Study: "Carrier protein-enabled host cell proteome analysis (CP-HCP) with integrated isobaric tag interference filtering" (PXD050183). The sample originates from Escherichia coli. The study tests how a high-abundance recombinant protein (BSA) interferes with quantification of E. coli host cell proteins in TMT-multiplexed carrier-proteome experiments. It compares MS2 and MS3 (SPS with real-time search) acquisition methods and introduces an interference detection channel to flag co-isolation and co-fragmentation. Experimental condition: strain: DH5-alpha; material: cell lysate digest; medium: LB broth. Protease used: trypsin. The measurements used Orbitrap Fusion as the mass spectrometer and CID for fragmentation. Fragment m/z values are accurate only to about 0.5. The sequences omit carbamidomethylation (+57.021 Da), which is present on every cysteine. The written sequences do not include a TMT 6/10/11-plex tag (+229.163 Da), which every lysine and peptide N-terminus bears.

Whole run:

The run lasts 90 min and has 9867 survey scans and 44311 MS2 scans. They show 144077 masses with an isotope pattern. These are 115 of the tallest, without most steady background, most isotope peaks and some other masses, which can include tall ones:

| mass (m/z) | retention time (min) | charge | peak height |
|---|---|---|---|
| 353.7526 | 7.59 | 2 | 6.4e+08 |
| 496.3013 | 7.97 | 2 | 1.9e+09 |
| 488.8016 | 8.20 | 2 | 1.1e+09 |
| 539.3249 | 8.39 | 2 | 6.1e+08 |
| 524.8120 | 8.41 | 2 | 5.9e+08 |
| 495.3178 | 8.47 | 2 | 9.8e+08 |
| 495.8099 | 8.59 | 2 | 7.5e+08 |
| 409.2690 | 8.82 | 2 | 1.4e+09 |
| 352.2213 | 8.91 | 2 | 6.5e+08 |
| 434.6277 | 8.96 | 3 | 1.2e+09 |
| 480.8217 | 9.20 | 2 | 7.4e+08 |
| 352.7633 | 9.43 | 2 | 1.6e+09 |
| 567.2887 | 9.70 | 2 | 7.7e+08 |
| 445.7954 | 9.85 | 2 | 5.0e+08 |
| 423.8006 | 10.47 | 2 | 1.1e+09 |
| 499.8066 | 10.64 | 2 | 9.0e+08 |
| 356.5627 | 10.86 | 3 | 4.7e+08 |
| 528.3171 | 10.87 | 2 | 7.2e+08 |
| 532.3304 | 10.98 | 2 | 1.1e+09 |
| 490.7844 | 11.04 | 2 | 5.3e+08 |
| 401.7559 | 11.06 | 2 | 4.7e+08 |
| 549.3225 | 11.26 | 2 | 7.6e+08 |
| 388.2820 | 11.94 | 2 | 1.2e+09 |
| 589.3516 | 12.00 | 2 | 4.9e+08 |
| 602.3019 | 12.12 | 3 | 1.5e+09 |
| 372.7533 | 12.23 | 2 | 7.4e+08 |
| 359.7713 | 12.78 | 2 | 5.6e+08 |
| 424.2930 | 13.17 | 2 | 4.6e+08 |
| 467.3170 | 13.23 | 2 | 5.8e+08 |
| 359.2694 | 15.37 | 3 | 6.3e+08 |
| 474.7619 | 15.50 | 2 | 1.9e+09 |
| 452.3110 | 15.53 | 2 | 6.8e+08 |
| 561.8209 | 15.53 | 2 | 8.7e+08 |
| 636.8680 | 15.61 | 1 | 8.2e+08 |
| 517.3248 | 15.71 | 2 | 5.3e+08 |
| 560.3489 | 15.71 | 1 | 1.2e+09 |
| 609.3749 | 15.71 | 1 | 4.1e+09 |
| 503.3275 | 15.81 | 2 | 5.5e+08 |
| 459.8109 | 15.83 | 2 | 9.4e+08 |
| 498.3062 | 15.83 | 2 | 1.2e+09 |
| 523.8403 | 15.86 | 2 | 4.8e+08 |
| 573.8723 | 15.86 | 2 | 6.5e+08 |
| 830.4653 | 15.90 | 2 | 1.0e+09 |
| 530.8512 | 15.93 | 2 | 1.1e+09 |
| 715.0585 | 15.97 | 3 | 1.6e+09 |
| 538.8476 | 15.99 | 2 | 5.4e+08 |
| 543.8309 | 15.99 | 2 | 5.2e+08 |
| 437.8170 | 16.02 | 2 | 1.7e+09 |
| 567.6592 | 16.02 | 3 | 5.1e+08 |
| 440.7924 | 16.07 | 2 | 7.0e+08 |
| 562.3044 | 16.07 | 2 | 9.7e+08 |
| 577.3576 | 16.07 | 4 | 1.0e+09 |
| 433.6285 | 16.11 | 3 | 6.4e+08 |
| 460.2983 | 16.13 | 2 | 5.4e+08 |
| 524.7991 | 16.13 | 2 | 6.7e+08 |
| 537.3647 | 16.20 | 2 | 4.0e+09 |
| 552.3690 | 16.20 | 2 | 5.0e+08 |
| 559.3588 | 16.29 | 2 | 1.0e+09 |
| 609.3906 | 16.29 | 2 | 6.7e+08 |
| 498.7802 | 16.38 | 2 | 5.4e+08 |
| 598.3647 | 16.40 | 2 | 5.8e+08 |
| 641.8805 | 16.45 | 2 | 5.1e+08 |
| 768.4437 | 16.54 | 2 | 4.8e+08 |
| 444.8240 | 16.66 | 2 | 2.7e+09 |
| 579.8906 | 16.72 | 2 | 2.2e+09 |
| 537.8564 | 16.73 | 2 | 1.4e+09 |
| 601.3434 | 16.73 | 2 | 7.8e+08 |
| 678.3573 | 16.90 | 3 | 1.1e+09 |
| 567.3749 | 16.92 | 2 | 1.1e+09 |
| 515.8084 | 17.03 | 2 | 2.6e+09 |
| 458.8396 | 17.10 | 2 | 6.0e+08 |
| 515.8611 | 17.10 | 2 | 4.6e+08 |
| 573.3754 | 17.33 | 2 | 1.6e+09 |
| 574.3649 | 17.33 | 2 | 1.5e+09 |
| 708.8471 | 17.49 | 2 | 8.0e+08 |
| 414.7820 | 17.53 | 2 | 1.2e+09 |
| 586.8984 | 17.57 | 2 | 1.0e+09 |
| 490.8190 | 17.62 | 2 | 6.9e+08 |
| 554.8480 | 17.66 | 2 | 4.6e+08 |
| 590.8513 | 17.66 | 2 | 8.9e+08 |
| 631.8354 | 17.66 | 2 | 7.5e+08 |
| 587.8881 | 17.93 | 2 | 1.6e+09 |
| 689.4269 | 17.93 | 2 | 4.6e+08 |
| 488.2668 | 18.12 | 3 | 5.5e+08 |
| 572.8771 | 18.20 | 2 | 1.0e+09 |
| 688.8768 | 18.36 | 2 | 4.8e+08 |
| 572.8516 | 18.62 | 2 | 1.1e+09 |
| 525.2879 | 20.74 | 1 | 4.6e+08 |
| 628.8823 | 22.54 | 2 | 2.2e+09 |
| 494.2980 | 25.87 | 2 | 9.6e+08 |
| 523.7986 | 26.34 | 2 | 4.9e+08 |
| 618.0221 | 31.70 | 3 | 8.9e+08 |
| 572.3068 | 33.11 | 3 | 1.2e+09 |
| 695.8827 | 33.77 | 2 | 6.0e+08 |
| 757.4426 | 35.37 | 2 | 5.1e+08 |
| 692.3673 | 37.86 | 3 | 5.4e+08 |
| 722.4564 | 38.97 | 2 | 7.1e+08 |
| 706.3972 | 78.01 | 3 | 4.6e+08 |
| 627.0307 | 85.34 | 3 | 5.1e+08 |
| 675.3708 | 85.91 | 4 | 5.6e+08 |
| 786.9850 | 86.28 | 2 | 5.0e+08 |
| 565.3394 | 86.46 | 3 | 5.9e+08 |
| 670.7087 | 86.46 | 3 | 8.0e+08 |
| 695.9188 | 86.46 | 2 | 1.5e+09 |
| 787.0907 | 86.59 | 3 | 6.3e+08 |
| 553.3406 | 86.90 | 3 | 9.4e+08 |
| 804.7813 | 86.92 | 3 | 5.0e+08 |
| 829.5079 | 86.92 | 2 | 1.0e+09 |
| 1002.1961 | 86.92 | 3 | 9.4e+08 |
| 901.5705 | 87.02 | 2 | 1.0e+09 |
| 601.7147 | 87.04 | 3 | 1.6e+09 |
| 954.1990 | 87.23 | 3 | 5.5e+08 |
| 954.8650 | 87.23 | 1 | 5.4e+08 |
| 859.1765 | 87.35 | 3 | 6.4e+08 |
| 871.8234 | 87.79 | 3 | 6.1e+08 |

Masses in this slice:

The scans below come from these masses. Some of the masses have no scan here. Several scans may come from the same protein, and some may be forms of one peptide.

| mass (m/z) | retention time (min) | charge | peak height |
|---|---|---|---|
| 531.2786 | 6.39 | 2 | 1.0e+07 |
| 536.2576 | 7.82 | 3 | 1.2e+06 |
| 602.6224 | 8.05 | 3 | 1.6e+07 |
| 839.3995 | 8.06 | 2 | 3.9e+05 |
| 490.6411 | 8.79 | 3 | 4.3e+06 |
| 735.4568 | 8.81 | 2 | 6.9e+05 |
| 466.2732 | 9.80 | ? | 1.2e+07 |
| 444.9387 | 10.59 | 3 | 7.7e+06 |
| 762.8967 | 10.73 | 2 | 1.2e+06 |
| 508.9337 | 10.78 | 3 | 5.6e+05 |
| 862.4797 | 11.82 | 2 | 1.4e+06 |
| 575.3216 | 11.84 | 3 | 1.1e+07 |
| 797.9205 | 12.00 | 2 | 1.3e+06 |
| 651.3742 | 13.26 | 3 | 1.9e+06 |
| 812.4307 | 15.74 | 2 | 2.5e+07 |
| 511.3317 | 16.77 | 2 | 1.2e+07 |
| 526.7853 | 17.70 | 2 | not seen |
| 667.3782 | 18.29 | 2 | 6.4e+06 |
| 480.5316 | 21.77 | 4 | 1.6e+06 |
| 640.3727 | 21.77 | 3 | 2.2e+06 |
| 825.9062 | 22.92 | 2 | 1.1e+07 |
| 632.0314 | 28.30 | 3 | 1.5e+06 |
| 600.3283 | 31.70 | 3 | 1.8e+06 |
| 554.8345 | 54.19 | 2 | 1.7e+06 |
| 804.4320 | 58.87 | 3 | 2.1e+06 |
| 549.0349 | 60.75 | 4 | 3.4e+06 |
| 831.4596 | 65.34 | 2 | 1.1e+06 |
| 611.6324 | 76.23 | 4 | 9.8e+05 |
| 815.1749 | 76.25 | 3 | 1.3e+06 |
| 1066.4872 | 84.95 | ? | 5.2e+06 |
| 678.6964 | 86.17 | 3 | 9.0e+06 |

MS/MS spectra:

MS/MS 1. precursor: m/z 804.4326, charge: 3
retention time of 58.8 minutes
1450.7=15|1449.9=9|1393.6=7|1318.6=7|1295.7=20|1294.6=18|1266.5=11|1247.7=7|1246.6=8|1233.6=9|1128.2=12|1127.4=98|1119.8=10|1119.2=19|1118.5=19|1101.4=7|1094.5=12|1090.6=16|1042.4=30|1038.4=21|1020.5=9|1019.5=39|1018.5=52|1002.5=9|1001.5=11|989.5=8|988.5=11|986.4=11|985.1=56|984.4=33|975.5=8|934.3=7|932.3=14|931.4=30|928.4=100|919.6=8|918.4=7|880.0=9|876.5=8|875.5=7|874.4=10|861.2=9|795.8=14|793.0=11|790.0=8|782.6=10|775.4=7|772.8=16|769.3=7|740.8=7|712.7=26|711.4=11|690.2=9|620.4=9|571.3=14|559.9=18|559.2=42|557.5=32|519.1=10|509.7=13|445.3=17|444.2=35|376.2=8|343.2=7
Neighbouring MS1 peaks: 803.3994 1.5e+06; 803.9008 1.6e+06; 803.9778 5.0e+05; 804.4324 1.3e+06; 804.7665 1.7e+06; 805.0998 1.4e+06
Best candidate: VDLPGYGYAEVPEEMKR (almost certain)
Assigned peaks: 444.2: b2, 509.7: y6 2+, 557.5: b3, 559.2: y7 2+, 711.4: b5, 740.8: y10 2+, 769.3: y11 2+, 775.4: y4-NH3, 874.4: b6, 875.5: b6 isotope, 928.4: y14 2+, 931.4: b7 or b15-H2O 2+, 975.5: y15-H2O 2+, 984.4: y15 2+, 1001.5: y6-NH3, 1018.5: y6, 1019.5: y6 isotope, 1042.4: y16 2+, 1094.5: b8, 1119.2: b16 2+, 1246.6: y8, 1247.7: y8 isotope, 1294.6: b10, 1393.6: b11

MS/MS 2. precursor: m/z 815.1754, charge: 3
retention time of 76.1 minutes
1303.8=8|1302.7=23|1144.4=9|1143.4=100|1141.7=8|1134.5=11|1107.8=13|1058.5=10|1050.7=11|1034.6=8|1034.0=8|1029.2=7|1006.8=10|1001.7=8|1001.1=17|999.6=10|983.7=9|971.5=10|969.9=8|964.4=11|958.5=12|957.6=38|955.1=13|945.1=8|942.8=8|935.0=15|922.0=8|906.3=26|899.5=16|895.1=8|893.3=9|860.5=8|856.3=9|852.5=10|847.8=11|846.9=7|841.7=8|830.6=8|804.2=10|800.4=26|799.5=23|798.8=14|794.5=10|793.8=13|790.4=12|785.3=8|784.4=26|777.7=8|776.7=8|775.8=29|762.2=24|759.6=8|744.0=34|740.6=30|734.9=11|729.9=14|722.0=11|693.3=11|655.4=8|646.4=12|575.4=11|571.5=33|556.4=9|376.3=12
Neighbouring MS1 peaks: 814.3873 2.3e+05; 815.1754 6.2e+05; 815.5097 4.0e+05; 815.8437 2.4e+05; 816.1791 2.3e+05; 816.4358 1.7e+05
Best candidate: NVLVEKPFTPTLAQAK (almost certain)
Assigned peaks: 376.3: y1, 556.4: b3, 571.5: b6 2+, 575.4: y3, 646.4: y4, 655.4: b4, 693.3: b8 2+, 734.9: b9-H2O 2+, 744.0: b9 2+, 759.6: y5, 784.4: b5, 785.3: b5 isotope, 830.6: y11 2+, 860.5: y6, 895.1: y12 2+, 899.5: b12 2+, 935.0: b13 2+, 957.6: y7, 958.5: y7 isotope, 1001.1: y14 2+, 1034.6: b15 2+, 1050.7: y15 2+, 1058.5: y8, 1141.7: b6, 1302.7: y10, 1303.8: y10 isotope

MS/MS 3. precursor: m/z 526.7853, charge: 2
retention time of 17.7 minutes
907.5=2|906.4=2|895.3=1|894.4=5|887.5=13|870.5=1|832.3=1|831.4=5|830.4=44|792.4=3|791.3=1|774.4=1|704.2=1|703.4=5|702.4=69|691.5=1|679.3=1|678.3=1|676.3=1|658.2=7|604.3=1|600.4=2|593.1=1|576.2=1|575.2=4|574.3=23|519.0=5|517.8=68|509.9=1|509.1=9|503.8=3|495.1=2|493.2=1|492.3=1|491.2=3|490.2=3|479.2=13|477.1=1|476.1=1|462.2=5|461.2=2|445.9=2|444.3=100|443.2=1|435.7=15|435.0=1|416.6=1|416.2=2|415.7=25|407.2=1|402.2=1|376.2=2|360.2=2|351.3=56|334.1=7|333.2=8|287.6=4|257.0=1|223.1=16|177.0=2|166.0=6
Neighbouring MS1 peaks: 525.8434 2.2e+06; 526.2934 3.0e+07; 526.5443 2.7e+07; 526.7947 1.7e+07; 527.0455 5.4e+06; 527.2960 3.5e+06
Best candidate: GSSLQQGF (almost certain)
Assigned peaks: 166.0: y1, 223.1: y2, 333.2: y3-H2O, 351.3: y3, 462.2: y4-NH3, 479.2: y4, 517.8: prec-H2O 2+, 574.3: b4, 702.4: b5, 703.4: b5 isotope, 830.4: b6, 831.4: b6 isotope, 887.5: b7

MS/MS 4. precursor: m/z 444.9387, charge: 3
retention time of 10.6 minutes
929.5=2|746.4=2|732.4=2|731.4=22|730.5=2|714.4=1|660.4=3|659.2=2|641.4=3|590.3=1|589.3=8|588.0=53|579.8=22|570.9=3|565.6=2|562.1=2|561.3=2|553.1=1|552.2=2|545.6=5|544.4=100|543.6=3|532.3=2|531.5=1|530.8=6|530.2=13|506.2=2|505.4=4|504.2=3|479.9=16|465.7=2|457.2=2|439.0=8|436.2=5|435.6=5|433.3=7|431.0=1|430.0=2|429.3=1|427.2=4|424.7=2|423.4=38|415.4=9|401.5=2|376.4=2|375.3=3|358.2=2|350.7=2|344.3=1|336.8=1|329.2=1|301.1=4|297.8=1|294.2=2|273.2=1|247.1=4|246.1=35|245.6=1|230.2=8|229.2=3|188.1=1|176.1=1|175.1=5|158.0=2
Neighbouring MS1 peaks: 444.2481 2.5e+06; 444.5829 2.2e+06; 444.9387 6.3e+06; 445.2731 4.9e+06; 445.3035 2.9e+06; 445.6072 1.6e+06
Best candidate: KLEEEAR (almost certain)
Assigned peaks: 175.1: y1, 229.2: y2-NH3, 246.1: y2, 294.2: b1 2+, 375.3: y3, 415.4: b3 2+, 479.9: b4 2+, 504.2: y4, 544.4: b5 2+, 579.8: b6 2+, 746.4: y6

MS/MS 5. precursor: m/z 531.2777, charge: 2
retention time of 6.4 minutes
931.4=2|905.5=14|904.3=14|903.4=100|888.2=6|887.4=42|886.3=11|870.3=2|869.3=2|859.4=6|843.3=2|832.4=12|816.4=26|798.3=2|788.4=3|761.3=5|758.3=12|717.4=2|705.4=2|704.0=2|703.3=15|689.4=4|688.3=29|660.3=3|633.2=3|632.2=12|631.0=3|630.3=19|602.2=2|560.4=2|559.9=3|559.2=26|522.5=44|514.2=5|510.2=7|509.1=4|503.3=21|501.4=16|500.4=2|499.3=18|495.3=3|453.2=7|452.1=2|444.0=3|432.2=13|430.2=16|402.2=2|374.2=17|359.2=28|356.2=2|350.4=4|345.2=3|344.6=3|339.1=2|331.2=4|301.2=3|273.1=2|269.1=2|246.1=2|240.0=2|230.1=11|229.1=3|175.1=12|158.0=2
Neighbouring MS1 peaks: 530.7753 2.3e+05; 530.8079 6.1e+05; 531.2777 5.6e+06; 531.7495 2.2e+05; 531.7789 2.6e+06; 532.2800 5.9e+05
Best candidate: EAEEQAR (almost certain)
Assigned peaks: 158.0: y1-NH3, 175.1: y1, 229.1: y2-NH3, 246.1: y2, 331.2: a1, 356.2: y3-H2O, 359.2: b1, 374.2: y3, 402.2: a2, 430.2: b2, 503.3: y4, 522.5: prec-H2O 2+, 559.2: b3, 632.2: y5, 633.2: y5 isotope, 660.3: a4, 688.3: b4, 689.4: b4 isotope, 703.3: y6, 788.4: a5, 798.3: b5-H2O, 816.4: b5, 859.4: a6, 870.3: b6-NH3, 887.4: b6, 888.2: b6 isotope

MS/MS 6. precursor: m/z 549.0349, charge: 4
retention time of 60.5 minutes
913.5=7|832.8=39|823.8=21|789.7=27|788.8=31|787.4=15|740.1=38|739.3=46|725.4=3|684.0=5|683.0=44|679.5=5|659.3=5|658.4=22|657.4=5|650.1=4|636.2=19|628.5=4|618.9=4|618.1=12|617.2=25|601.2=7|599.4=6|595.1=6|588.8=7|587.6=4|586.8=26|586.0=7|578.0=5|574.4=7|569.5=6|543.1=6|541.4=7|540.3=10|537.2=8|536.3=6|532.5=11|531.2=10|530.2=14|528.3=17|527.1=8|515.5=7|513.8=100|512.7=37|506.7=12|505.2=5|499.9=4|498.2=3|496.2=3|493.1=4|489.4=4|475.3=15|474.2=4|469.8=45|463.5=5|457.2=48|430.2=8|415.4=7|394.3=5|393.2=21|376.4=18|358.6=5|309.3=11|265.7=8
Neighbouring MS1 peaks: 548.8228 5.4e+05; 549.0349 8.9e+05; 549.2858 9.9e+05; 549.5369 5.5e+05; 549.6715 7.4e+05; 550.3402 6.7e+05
Best candidate: AELDEYREELVSHFAR (almost certain)
Assigned peaks: 265.7: y4 2+, 309.3: y5 2+, 393.2: y3, 394.3: y3 isotope, 430.2: b2, 469.8: y11 3+, 512.7: y12 3+, 530.2: y4, 599.4: y5-H2O, 617.2: y5, 618.1: y5 isotope, 658.4: b4, 659.3: b4 isotope, 683.0: b9 2+, 739.3: b10 2+, 787.4: b5, 788.8: b11 2+, 832.8: b12 2+

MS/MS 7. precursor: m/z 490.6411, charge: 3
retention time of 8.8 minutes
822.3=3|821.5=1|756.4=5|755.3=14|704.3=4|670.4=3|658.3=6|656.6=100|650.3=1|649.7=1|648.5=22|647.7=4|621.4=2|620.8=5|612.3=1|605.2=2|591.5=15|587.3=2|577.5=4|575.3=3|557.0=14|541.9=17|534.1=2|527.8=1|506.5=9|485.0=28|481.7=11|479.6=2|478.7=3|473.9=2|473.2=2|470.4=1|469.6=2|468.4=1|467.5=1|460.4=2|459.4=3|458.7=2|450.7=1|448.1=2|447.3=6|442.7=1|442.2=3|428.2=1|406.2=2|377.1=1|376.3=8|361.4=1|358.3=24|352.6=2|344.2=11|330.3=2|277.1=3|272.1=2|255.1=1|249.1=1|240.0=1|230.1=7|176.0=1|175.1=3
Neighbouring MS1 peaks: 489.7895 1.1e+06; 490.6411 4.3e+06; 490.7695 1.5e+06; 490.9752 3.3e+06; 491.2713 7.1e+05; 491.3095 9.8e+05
Best candidate: QKPAQAVNR (almost certain)
Assigned peaks: 175.1: y1, 230.1: y4 2+, 358.3: b1 or b2 2+, 459.4: y4, 485.0: prec-H2O 3+, 506.5: b5 2+, 541.9: b6 2+, 557.0: y8 2+, 591.5: b7 2+, 648.5: b8 2+, 658.3: y6, 755.3: y7, 756.4: y7 isotope

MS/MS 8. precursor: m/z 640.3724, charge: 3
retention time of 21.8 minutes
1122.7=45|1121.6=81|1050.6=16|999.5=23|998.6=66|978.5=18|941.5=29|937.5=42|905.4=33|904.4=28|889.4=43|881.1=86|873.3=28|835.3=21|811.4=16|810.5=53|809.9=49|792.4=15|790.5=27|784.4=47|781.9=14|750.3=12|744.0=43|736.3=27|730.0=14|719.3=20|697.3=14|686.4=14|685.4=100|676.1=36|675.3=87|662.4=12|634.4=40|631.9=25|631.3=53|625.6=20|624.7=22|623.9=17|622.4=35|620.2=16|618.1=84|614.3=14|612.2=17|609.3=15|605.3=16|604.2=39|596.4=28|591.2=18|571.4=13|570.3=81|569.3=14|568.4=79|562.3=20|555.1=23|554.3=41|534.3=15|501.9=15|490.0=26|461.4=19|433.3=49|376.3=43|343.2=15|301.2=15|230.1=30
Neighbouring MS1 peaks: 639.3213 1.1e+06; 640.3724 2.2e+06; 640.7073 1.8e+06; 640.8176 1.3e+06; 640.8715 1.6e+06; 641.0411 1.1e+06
Best candidate: APVVTIMGHVDHGK (almost certain)
Assigned peaks: 301.2: b1, 343.2: y4 2+, 376.3: y1, 433.3: y2, 461.4: y6 2+, 490.0: y7 2+, 568.4: b9 2+, 570.3: y3, 571.4: y3 isotope, 596.4: b4, 612.2: y9 2+, 618.1: b10 2+, 634.4: prec-H2O 3+, 662.4: y10 2+, 675.3: b11 2+, 685.4: y4, 686.4: y4 isotope, 697.3: b5, 744.0: b12 2+, 784.4: y5, 792.4: b6-H2O, 809.9: y13 2+, 810.5: b6, 811.4: b6 isotope, 904.4: y6-NH3, 941.5: b7, 978.5: y7, 998.6: b8, 999.5: b8 isotope

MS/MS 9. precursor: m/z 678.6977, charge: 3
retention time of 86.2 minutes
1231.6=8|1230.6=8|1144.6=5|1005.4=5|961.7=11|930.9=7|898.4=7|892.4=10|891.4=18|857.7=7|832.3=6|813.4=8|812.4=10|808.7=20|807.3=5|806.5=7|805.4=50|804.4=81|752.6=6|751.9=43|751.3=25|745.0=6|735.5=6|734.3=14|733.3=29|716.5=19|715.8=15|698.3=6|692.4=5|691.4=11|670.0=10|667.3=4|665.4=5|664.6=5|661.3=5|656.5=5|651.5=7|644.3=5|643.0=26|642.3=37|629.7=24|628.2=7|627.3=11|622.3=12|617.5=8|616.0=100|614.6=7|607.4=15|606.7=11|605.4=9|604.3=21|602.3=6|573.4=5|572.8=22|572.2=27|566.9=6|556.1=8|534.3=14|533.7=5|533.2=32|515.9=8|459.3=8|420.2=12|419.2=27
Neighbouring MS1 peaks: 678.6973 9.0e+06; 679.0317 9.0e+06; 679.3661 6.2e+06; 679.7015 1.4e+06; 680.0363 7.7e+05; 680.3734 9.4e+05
Best candidate: SSSSLLPELSAEANPFR (almost certain)
Assigned peaks: 419.2: y3, 515.9: b8 2+, 533.2: y4, 572.2: b9 2+, 604.3: y5, 605.4: y5 isotope, 606.7: y11-H2O 2+ or b10-H2O 2+, 616.0: b10 2+ or y11 2+, 642.3: b11-H2O 2+, 651.5: b11 2+, 691.4: b5, 692.4: b5 isotope, 715.8: b12 2+, 733.3: y6, 734.3: y6 isotope, 751.3: b13 2+, 804.4: b6 or y7, 808.7: b14 2+, 891.4: y8, 892.4: y8 isotope, 1230.6: y11 or b10

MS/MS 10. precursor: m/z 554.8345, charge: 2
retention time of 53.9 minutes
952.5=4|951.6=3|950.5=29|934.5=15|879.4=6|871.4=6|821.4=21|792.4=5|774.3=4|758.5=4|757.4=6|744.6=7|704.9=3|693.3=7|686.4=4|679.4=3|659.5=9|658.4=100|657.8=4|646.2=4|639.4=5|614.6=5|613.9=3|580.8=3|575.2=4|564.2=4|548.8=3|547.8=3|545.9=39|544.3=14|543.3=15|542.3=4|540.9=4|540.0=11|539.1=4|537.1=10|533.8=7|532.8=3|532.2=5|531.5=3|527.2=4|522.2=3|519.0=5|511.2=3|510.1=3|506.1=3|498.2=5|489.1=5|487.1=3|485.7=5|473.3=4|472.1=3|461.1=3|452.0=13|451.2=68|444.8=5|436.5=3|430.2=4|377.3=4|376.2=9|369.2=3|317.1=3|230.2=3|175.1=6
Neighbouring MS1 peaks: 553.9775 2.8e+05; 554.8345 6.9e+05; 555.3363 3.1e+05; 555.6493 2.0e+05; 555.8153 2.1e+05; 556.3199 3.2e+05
Best candidate: SLLDYIR (almost certain)
Assigned peaks: 175.1: y1, 317.1: b1, 430.2: b2, 451.2: y3, 452.0: y3 isotope, 543.3: b3, 545.9: prec-H2O 2+, 658.4: b4, 659.5: b4 isotope, 679.4: y5, 774.3: y6-H2O, 792.4: y6, 821.4: b5, 934.5: b6

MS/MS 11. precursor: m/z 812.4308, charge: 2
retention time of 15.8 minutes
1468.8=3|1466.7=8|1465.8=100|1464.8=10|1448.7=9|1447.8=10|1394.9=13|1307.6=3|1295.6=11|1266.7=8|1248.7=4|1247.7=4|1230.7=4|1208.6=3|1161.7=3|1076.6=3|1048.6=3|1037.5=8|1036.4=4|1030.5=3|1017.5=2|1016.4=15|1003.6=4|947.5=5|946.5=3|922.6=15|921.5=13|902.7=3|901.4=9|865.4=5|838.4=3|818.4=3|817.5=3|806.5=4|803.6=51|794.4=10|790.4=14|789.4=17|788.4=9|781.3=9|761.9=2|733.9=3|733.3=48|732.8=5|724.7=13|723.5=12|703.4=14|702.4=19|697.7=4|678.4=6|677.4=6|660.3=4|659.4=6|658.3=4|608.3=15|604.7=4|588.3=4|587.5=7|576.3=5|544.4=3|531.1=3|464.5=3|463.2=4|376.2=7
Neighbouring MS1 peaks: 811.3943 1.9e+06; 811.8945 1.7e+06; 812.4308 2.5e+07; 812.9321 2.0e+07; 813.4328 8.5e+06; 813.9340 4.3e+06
Best candidate: VSNQQDDMTK (almost certain)
Assigned peaks: 376.2: y1, 604.7: y8 2+, 608.3: y3, 658.3: b4, 723.5: y4, 803.6: prec-H2O 2+, 838.4: y5, 901.4: b6, 1016.4: b7, 1017.5: b7 isotope, 1076.6: y7-H2O, 1208.6: y8, 1230.7: b9-H2O, 1295.6: y9

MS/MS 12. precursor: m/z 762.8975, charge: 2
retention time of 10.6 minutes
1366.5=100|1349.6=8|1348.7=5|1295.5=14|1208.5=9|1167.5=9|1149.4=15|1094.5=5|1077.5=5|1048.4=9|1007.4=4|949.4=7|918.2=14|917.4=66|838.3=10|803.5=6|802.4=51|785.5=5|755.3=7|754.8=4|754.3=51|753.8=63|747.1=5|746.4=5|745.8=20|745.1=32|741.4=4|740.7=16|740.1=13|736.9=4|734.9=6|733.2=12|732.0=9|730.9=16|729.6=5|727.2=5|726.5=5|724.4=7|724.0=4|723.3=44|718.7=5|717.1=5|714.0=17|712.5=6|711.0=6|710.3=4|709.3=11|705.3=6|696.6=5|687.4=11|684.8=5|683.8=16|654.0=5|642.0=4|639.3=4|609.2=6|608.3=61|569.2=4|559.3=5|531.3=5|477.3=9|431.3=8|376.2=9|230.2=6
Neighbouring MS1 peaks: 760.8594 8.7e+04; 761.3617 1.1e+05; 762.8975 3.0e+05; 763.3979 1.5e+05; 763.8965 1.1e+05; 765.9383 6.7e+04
Compared with scan 11, this peptide measures about 99.07 Da lighter. Shared peaks include scan 11's y1, y3, y4, y5 and y8. Shifted by that mass: scan 11's b4 to 559.3 (b3 here), b6 to 802.4 (b5 here), b7 to 917.4 (b6 here).
Best candidate: SNQQDDMTK (almost certain)
Assigned peaks: 376.2: y1, 431.3: b2, 477.3: y2, 531.3: a3, 559.3: b3, 608.3: y3, 609.2: y3 isotope, 687.4: b4, 705.3: y4-H2O, 723.3: y4, 753.8: prec-H2O 2+, 802.4: b5, 803.5: b5 isotope, 838.3: y5, 917.4: b6, 949.4: y6-NH3, 1048.4: b7, 1077.5: y7-NH3, 1094.5: y7, 1149.4: b8, 1208.5: y8

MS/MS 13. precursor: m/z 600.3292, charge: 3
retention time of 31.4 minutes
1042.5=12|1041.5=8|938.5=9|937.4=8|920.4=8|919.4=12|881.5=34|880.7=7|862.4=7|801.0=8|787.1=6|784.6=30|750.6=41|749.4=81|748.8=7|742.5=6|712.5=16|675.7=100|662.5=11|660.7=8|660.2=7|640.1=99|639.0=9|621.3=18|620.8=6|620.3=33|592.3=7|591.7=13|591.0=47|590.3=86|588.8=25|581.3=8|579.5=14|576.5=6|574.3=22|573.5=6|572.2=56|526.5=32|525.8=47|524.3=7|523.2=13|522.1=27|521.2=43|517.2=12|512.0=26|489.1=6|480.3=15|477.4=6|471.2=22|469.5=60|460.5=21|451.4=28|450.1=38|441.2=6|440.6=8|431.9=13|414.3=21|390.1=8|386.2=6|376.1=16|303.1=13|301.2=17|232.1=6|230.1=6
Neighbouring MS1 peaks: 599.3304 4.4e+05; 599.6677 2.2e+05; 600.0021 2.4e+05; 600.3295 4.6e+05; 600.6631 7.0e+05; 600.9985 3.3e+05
Best candidate: HLPSDTGIEVAFAGR (almost certain)
Assigned peaks: 232.1: y2, 303.1: y3, 390.1: b5 2+, 431.9: y8 2+, 450.1: y4, 451.4: y9-H2O 2+, 460.5: y9 2+ or b7-H2O 2+, 469.5: b7 2+, 480.3: b2, 521.2: y5, 525.8: b8 2+, 581.3: b9-H2O 2+, 590.3: b9 2+, 620.3: y6, 640.1: b10 2+, 660.2: y13 2+, 675.7: b11 2+, 748.8: b12 2+, 749.4: y7, 750.6: y7 isotope, 784.6: b13 2+, 880.7: b6, 919.4: y9, 920.4: y9 isotope, 937.4: b7

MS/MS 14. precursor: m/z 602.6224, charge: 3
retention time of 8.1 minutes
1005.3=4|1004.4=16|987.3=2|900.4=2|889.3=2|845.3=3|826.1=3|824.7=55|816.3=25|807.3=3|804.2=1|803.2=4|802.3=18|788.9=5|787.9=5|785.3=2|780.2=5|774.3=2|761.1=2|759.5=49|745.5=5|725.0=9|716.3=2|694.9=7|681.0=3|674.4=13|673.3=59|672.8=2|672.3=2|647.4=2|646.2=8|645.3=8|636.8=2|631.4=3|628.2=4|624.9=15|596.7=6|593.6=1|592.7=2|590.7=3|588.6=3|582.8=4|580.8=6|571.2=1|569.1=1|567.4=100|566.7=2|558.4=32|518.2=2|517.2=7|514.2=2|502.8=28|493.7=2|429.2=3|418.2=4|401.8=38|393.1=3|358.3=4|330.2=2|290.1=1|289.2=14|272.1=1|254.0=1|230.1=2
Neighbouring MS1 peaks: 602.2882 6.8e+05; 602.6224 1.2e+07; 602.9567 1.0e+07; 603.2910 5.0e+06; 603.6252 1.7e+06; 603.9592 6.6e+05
Best candidate: QAEDESDREVEGGR (almost certain)
Assigned peaks: 289.2: y3, 358.3: b1, 401.8: y7 2+, 418.2: y4, 429.2: b2, 502.8: y9 2+ or b7 2+, 517.2: y5, 518.2: y5 isotope, 558.4: b3 or y10-H2O 2+, 567.4: y10 2+, 580.8: b8 2+, 624.9: y11 2+, 646.2: y6, 647.4: y6 isotope, 673.3: b4, 674.4: b4 isotope, 694.9: b10 2+, 725.0: y13 2+, 759.5: b11 2+, 787.9: b12 2+, 802.3: y7 or b5, 807.3: b13-H2O 2+, 816.3: b13 2+, 889.3: b6, 1004.4: b7 or y9

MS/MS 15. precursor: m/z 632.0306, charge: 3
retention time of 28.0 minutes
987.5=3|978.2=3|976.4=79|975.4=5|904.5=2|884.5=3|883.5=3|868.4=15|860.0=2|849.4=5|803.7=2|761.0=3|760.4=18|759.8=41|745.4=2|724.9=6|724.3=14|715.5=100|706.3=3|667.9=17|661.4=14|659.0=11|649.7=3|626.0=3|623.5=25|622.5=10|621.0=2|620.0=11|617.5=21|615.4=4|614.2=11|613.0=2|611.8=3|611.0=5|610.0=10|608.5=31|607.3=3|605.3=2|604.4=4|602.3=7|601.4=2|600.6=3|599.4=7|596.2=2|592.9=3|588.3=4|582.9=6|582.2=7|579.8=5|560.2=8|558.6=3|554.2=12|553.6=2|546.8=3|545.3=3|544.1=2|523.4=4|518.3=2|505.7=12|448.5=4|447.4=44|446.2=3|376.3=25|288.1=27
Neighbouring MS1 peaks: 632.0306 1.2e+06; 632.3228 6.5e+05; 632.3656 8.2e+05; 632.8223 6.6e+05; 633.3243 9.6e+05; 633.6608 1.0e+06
Best candidate: GFEQASPSTVTLAK (highly likely)
Assigned peaks: 376.3: y1, 447.4: y2, 448.5: y2 isotope, 523.4: y8 2+, 545.3: b3-H2O, 560.2: y3, 608.5: b10-H2O 2+, 617.5: b10 2+, 659.0: b11-H2O 2+, 661.4: y4, 667.9: b11 2+, 715.5: b12-H2O 2+, 724.3: b12 2+, 745.4: b5-NH3, 759.8: b13 2+, 760.4: y5, 849.4: b6

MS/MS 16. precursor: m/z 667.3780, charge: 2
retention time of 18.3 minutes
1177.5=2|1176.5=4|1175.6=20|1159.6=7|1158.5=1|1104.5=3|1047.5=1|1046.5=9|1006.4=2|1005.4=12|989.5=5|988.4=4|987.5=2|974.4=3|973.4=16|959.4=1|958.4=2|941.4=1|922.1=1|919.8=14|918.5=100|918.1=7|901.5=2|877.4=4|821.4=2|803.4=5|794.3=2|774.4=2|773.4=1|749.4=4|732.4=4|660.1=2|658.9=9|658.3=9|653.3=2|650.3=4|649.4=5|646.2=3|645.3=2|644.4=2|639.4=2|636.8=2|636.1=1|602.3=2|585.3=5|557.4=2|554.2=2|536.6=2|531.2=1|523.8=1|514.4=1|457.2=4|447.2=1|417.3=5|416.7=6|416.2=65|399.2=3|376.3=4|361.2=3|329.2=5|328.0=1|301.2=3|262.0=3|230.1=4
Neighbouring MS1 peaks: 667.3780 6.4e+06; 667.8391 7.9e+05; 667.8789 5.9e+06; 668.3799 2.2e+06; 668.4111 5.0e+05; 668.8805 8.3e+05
Best candidate: VQQFADAGIR (almost certain)
Assigned peaks: 301.2: a1, 329.2: b1, 399.2: y4-NH3, 416.2: y4, 457.2: b2, 602.3: y6, 658.3: prec-H2O 2+, 732.4: b4, 749.4: y7, 803.4: b5, 877.4: y8, 918.5: b6, 988.4: y9-NH3, 989.5: b7, 1005.4: y9, 1006.4: y9 isotope, 1046.5: b8, 1047.5: b8 isotope, 1159.6: b9

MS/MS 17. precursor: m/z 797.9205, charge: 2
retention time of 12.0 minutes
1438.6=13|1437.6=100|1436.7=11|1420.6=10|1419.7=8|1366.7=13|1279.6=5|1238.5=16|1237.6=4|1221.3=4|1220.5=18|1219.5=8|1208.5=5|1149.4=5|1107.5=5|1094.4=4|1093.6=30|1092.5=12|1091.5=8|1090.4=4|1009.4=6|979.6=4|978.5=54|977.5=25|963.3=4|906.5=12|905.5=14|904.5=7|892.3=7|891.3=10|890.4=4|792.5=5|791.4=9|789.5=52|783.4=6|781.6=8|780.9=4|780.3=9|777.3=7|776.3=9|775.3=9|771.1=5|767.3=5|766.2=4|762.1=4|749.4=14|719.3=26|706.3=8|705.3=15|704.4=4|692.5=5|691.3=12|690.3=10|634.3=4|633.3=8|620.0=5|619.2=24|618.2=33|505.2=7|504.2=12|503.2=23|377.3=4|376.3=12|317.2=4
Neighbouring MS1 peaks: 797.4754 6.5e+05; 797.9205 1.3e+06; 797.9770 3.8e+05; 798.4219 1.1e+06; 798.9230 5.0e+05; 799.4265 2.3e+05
Best candidate: SADDSVSAQEK (almost certain)
Assigned peaks: 317.2: b1, 376.3: y1, 377.3: y1 isotope, 503.2: b3, 505.2: y2, 618.2: b4, 633.3: y3, 634.3: y3 isotope, 704.4: y4, 705.3: b5, 706.3: b5 isotope, 791.4: y5, 792.5: y5 isotope, 890.4: y6, 891.3: b7, 892.3: b7 isotope, 977.5: y7, 1090.4: b9, 1092.5: y8, 1219.5: b10

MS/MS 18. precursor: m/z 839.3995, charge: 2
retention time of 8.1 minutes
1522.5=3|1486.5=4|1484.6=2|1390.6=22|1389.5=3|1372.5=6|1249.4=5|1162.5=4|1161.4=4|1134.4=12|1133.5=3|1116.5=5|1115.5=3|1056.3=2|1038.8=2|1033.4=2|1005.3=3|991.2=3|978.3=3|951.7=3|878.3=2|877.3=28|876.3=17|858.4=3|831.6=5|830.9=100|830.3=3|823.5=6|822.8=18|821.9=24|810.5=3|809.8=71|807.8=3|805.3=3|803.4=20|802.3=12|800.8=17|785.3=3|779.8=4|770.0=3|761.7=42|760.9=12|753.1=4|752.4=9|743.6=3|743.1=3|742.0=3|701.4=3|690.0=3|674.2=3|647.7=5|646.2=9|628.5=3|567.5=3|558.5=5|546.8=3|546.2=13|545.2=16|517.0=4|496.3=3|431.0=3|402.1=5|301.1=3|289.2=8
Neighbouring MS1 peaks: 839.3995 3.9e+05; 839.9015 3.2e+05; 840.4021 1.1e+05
Compared with scan 14, the neutral mass is about 128.06 Da lighter. Recurring here: that scan's y3 and y6. Moved by the same mass, divided by the ion's charge: scan 14's b2 to 301.1 (b1 here), b4 to 545.2 (b3 here), b13 2+ to 752.4 (b12 2+ here).
Best candidate: AEDESDREVEGGR (almost certain)
Assigned peaks: 289.2: y3, 301.1: b1, 545.2: b3, 646.2: y6, 674.2: b4, 752.4: b12 2+, 785.3: y7-NH3, 802.3: y7, 830.3: prec-H2O 2+, 858.4: b6-H2O, 876.3: b6, 1115.5: y10-H2O, 1116.5: y10-NH3, 1161.4: b8, 1162.5: b8 isotope, 1372.5: b10-NH3, 1389.5: b10, 1486.5: b12-NH3

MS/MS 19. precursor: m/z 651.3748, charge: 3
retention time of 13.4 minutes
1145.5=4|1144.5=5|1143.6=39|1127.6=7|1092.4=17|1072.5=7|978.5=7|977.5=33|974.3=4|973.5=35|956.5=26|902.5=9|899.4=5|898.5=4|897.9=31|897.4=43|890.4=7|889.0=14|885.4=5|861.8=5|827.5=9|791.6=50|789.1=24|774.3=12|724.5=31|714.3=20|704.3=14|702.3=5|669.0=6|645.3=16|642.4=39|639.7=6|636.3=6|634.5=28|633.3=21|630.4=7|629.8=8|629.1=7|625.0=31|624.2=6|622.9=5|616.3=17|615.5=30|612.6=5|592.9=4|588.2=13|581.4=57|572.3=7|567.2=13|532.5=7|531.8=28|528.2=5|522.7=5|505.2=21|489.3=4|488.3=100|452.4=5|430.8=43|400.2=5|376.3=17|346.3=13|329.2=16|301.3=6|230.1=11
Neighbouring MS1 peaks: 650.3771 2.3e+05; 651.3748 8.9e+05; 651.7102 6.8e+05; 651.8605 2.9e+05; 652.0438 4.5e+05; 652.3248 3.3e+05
Against scan 17, the neutral mass is about 357.28 Da heavier. Shared peaks include scan 17's y1, y2, y3, y4, y5, y6, y7 and y8.
Best candidate: KSADDSVSAQEK (almost certain)
Assigned peaks: 376.3: y1, 430.8: b4 2+, 488.3: b5 2+ or y2-NH3, 505.2: y2, 531.8: b6 2+, 581.4: b7 2+, 625.0: b8 2+, 633.3: y3, 639.7: y10 2+, 645.3: prec-H2O 3+, 704.3: y4, 724.5: b10 2+, 774.3: y5-NH3, 789.1: b11 2+, 791.6: y5, 890.4: y6, 977.5: y7, 978.5: y7 isotope, 1092.4: y8

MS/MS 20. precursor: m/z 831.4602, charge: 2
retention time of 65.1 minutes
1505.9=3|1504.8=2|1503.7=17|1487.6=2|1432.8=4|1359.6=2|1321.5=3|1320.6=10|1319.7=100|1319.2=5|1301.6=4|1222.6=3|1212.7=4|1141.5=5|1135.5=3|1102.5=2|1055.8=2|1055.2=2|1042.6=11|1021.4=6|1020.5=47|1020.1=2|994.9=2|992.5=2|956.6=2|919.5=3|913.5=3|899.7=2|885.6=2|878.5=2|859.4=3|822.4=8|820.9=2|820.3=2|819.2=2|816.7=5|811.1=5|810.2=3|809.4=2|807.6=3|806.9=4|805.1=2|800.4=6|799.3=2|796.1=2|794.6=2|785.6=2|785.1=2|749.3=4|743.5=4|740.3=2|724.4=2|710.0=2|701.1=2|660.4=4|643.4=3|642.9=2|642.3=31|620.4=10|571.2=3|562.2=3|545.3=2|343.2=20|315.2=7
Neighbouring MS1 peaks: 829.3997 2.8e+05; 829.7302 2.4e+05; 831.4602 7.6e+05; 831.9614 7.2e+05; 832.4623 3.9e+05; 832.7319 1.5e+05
Compared with scan 13, this peptide measures about 137.06 Da lighter. The peaks in common include that scan's y6, y7, y9 and y13 2+. Moved by the same mass: that scan's b2 to 343.2 (b1 here), b6 to 743.5 (b5 here), b7 to 800.4 (b6 here).
Best candidate: LPSDTGIEVAFAGR (almost certain)
Assigned peaks: 315.2: a1, 343.2: b1, 620.4: y6, 642.3: b4, 660.4: y13 2+, 743.5: b5, 749.3: y7, 800.4: b6, 822.4: prec-H2O 2+, 885.6: a7, 913.5: b7, 919.5: y9, 1020.5: y10, 1021.4: y10 isotope, 1042.6: b8, 1135.5: y11, 1141.5: b9, 1212.7: b10, 1222.6: y12, 1301.6: y13-H2O, 1319.7: y13, 1320.6: y13 isotope, 1487.6: b13

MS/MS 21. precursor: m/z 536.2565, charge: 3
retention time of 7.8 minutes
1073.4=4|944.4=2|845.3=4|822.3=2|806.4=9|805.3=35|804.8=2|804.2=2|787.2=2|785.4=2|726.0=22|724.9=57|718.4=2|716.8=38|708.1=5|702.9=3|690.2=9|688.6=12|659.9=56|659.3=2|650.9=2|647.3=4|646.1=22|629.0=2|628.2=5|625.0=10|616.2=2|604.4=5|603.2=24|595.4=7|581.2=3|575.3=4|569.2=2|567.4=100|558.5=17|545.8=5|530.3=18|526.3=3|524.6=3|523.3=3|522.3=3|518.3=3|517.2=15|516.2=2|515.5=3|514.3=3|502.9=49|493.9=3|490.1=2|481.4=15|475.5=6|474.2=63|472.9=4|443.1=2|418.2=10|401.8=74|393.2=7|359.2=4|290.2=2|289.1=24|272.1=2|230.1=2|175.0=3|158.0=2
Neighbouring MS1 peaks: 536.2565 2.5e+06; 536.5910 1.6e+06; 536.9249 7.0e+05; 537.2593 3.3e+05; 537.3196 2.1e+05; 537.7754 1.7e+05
Against scan 18, this peptide measures about 71.04 Da lighter. Recurring here: that scan's y3 and y6. Moved by the same mass, divided by the ion's charge: that scan's b3 to 474.2 (b2 here), b4 to 603.2 (b3 here), b6 to 805.3 (b5 here), b12 2+ to 716.8 (b11 2+ here).
Best candidate: EDESDREVEGGR (almost certain)
Assigned peaks: 175.0: y1, 272.1: y3-NH3, 289.1: y3, 359.2: b1, 401.8: y7 2+, 418.2: y4, 474.2: b2, 481.4: b6 2+, 502.9: y9 2+, 517.2: y5, 518.3: y5 isotope, 530.3: prec-H2O 3+, 545.8: b7 2+, 558.5: y10-H2O 2+, 567.4: y10 2+, 575.3: a3, 595.4: b8 2+, 603.2: b3, 604.4: b3 isotope, 625.0: y11 2+, 628.2: y6-H2O, 646.1: y6, 647.3: y6 isotope, 650.9: b9-H2O 2+, 659.9: b9 2+, 688.6: b10 2+, 690.2: b4, 716.8: b11 2+, 805.3: b5, 806.4: b5 isotope, 944.4: b6-NH3, 1073.4: b7-NH3

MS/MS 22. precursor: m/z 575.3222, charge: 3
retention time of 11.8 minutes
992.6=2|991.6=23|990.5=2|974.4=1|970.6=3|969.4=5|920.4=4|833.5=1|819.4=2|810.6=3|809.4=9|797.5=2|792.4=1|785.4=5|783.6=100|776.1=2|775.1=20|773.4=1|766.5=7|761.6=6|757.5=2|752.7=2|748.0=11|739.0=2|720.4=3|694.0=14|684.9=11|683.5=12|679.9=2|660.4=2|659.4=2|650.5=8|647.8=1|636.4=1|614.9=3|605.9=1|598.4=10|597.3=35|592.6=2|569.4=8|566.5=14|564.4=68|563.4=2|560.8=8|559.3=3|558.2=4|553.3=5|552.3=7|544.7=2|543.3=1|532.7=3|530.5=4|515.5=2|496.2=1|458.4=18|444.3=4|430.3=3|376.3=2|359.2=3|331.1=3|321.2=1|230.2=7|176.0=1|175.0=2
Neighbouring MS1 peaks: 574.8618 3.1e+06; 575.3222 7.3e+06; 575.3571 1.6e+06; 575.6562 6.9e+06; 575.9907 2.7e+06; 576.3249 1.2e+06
Best candidate: EAQKPDTASYR (almost certain)
Assigned peaks: 331.1: a1, 359.2: b1, 430.3: b2, 458.4: b4 2+, 558.2: b3, 564.4: b6 2+, 569.4: prec-H2O 3+, 597.3: y5, 598.4: y5 isotope, 614.9: b7 2+, 650.5: b8 2+, 683.5: y10 2+, 684.9: b9-H2O 2+, 694.0: b9 2+, 766.5: b10-H2O 2+, 809.4: y7, 810.6: y7 isotope

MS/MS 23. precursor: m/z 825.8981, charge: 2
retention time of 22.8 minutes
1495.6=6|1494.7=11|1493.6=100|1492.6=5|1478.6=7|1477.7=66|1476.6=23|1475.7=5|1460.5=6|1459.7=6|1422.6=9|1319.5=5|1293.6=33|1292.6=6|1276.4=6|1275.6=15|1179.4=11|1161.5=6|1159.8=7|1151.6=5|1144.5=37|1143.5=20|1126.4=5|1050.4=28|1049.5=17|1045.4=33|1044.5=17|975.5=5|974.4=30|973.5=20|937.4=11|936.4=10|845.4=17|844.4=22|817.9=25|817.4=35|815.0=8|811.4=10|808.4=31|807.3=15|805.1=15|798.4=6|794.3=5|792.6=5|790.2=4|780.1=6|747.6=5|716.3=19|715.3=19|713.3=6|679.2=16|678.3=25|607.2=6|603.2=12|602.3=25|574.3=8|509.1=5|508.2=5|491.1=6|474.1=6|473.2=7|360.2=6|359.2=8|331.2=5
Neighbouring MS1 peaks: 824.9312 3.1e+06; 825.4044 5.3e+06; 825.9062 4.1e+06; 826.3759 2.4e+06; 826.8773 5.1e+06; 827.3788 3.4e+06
Best candidate: ENELEEAVMSDR (almost certain)
Assigned peaks: 331.2: a1, 359.2: b1, 473.2: b2, 491.1: y4-NH3, 508.2: y4, 574.3: a3, 602.3: b3, 603.2: b3 isotope, 607.2: y5, 678.3: y6, 715.3: b4, 790.2: y7-NH3, 807.3: y7, 844.4: b5, 936.4: y8, 973.5: b6, 1044.5: b7, 1049.5: y9, 1143.5: b8, 1161.5: y10-NH3, 1275.6: y11-NH3, 1276.4: y11-NH3 isotope, 1292.6: y11, 1459.7: b11-NH3, 1460.5: b11-NH3 isotope, 1476.6: b11

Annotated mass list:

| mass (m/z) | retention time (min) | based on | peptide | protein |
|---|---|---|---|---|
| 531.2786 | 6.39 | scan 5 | EAEEQAR | infB |
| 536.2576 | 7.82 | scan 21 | EDESDREVEGGR | infB |
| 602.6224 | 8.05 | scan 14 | QAEDESDREVEGGR | infB |
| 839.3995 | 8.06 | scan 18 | AEDESDREVEGGR | infB |
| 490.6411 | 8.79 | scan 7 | QKPAQAVNR | infB |
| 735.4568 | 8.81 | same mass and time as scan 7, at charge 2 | QKPAQAVNR | infB |
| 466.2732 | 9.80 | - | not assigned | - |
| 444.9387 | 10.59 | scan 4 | KLEEEAR | infB |
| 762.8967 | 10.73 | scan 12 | SNQQDDMTK | infB |
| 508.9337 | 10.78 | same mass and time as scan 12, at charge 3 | SNQQDDMTK | infB |
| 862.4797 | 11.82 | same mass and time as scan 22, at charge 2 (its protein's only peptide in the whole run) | EAQKPDTASYR | psd (rests on one peptide) |
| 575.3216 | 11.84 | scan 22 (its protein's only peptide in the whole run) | EAQKPDTASYR | psd (rests on one peptide) |
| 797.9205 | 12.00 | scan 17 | SADDSVSAQEK | infB |
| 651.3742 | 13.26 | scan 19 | KSADDSVSAQEK | infB |
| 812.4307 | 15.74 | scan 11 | VSNQQDDMTK | infB |
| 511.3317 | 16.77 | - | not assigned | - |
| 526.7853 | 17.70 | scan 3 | GSSLQQGF | infB |
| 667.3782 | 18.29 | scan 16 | VQQFADAGIR | infB |
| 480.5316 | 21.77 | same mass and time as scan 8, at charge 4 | APVVTIMGHVDHGK | infB |
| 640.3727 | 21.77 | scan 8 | APVVTIMGHVDHGK | infB |
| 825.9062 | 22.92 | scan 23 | ENELEEAVMSDR | infB |
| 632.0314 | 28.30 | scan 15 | GFEQASPSTVTLAK | yhhX |
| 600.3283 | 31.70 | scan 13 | HLPSDTGIEVAFAGR | engB |
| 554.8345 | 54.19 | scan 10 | SLLDYIR | infB |
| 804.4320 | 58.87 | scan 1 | VDLPGYGYAEVPEEMKR | engB |
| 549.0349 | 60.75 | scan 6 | AELDEYREELVSHFAR | zapG |
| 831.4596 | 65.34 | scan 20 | LPSDTGIEVAFAGR | engB |
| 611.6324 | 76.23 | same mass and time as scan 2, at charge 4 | NVLVEKPFTPTLAQAK | yhhX |
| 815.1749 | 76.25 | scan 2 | NVLVEKPFTPTLAQAK | yhhX |
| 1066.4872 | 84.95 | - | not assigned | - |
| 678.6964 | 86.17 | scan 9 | SSSSLLPELSAEANPFR | zapG |

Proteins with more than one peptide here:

- Scans 1, 13 and 20: 3 peptides of Probable GTP-binding protein EngB (engB, Q8X8H0). These scans cover residues 20-34 and 77-93 of its 210 residues.
- Scans 2 and 15: 2 peptides of Uncharacterized oxidoreductase YhhX (yhhX, P46853). These scans cover residues 91-106 and 332-345 of its 345 residues.
- Scans 3, 4, 5, 7, 8, 10, 11, 12, 14, 16, 17, 18, 19, 21 and 23: 15 peptides of Translation initiation factor IF-2 (infB, P0A706). These scans cover residues 21-42, 111-117, 158-167, 194-200, 238-251, 292-308, 370-381, 391-404 and 406-412 of its 890 residues.
- Scans 6 and 9: 2 peptides of Z-ring associated protein G (zapG, P0ADW5). These scans cover residues 43-58 and 80-96 of its 132 residues.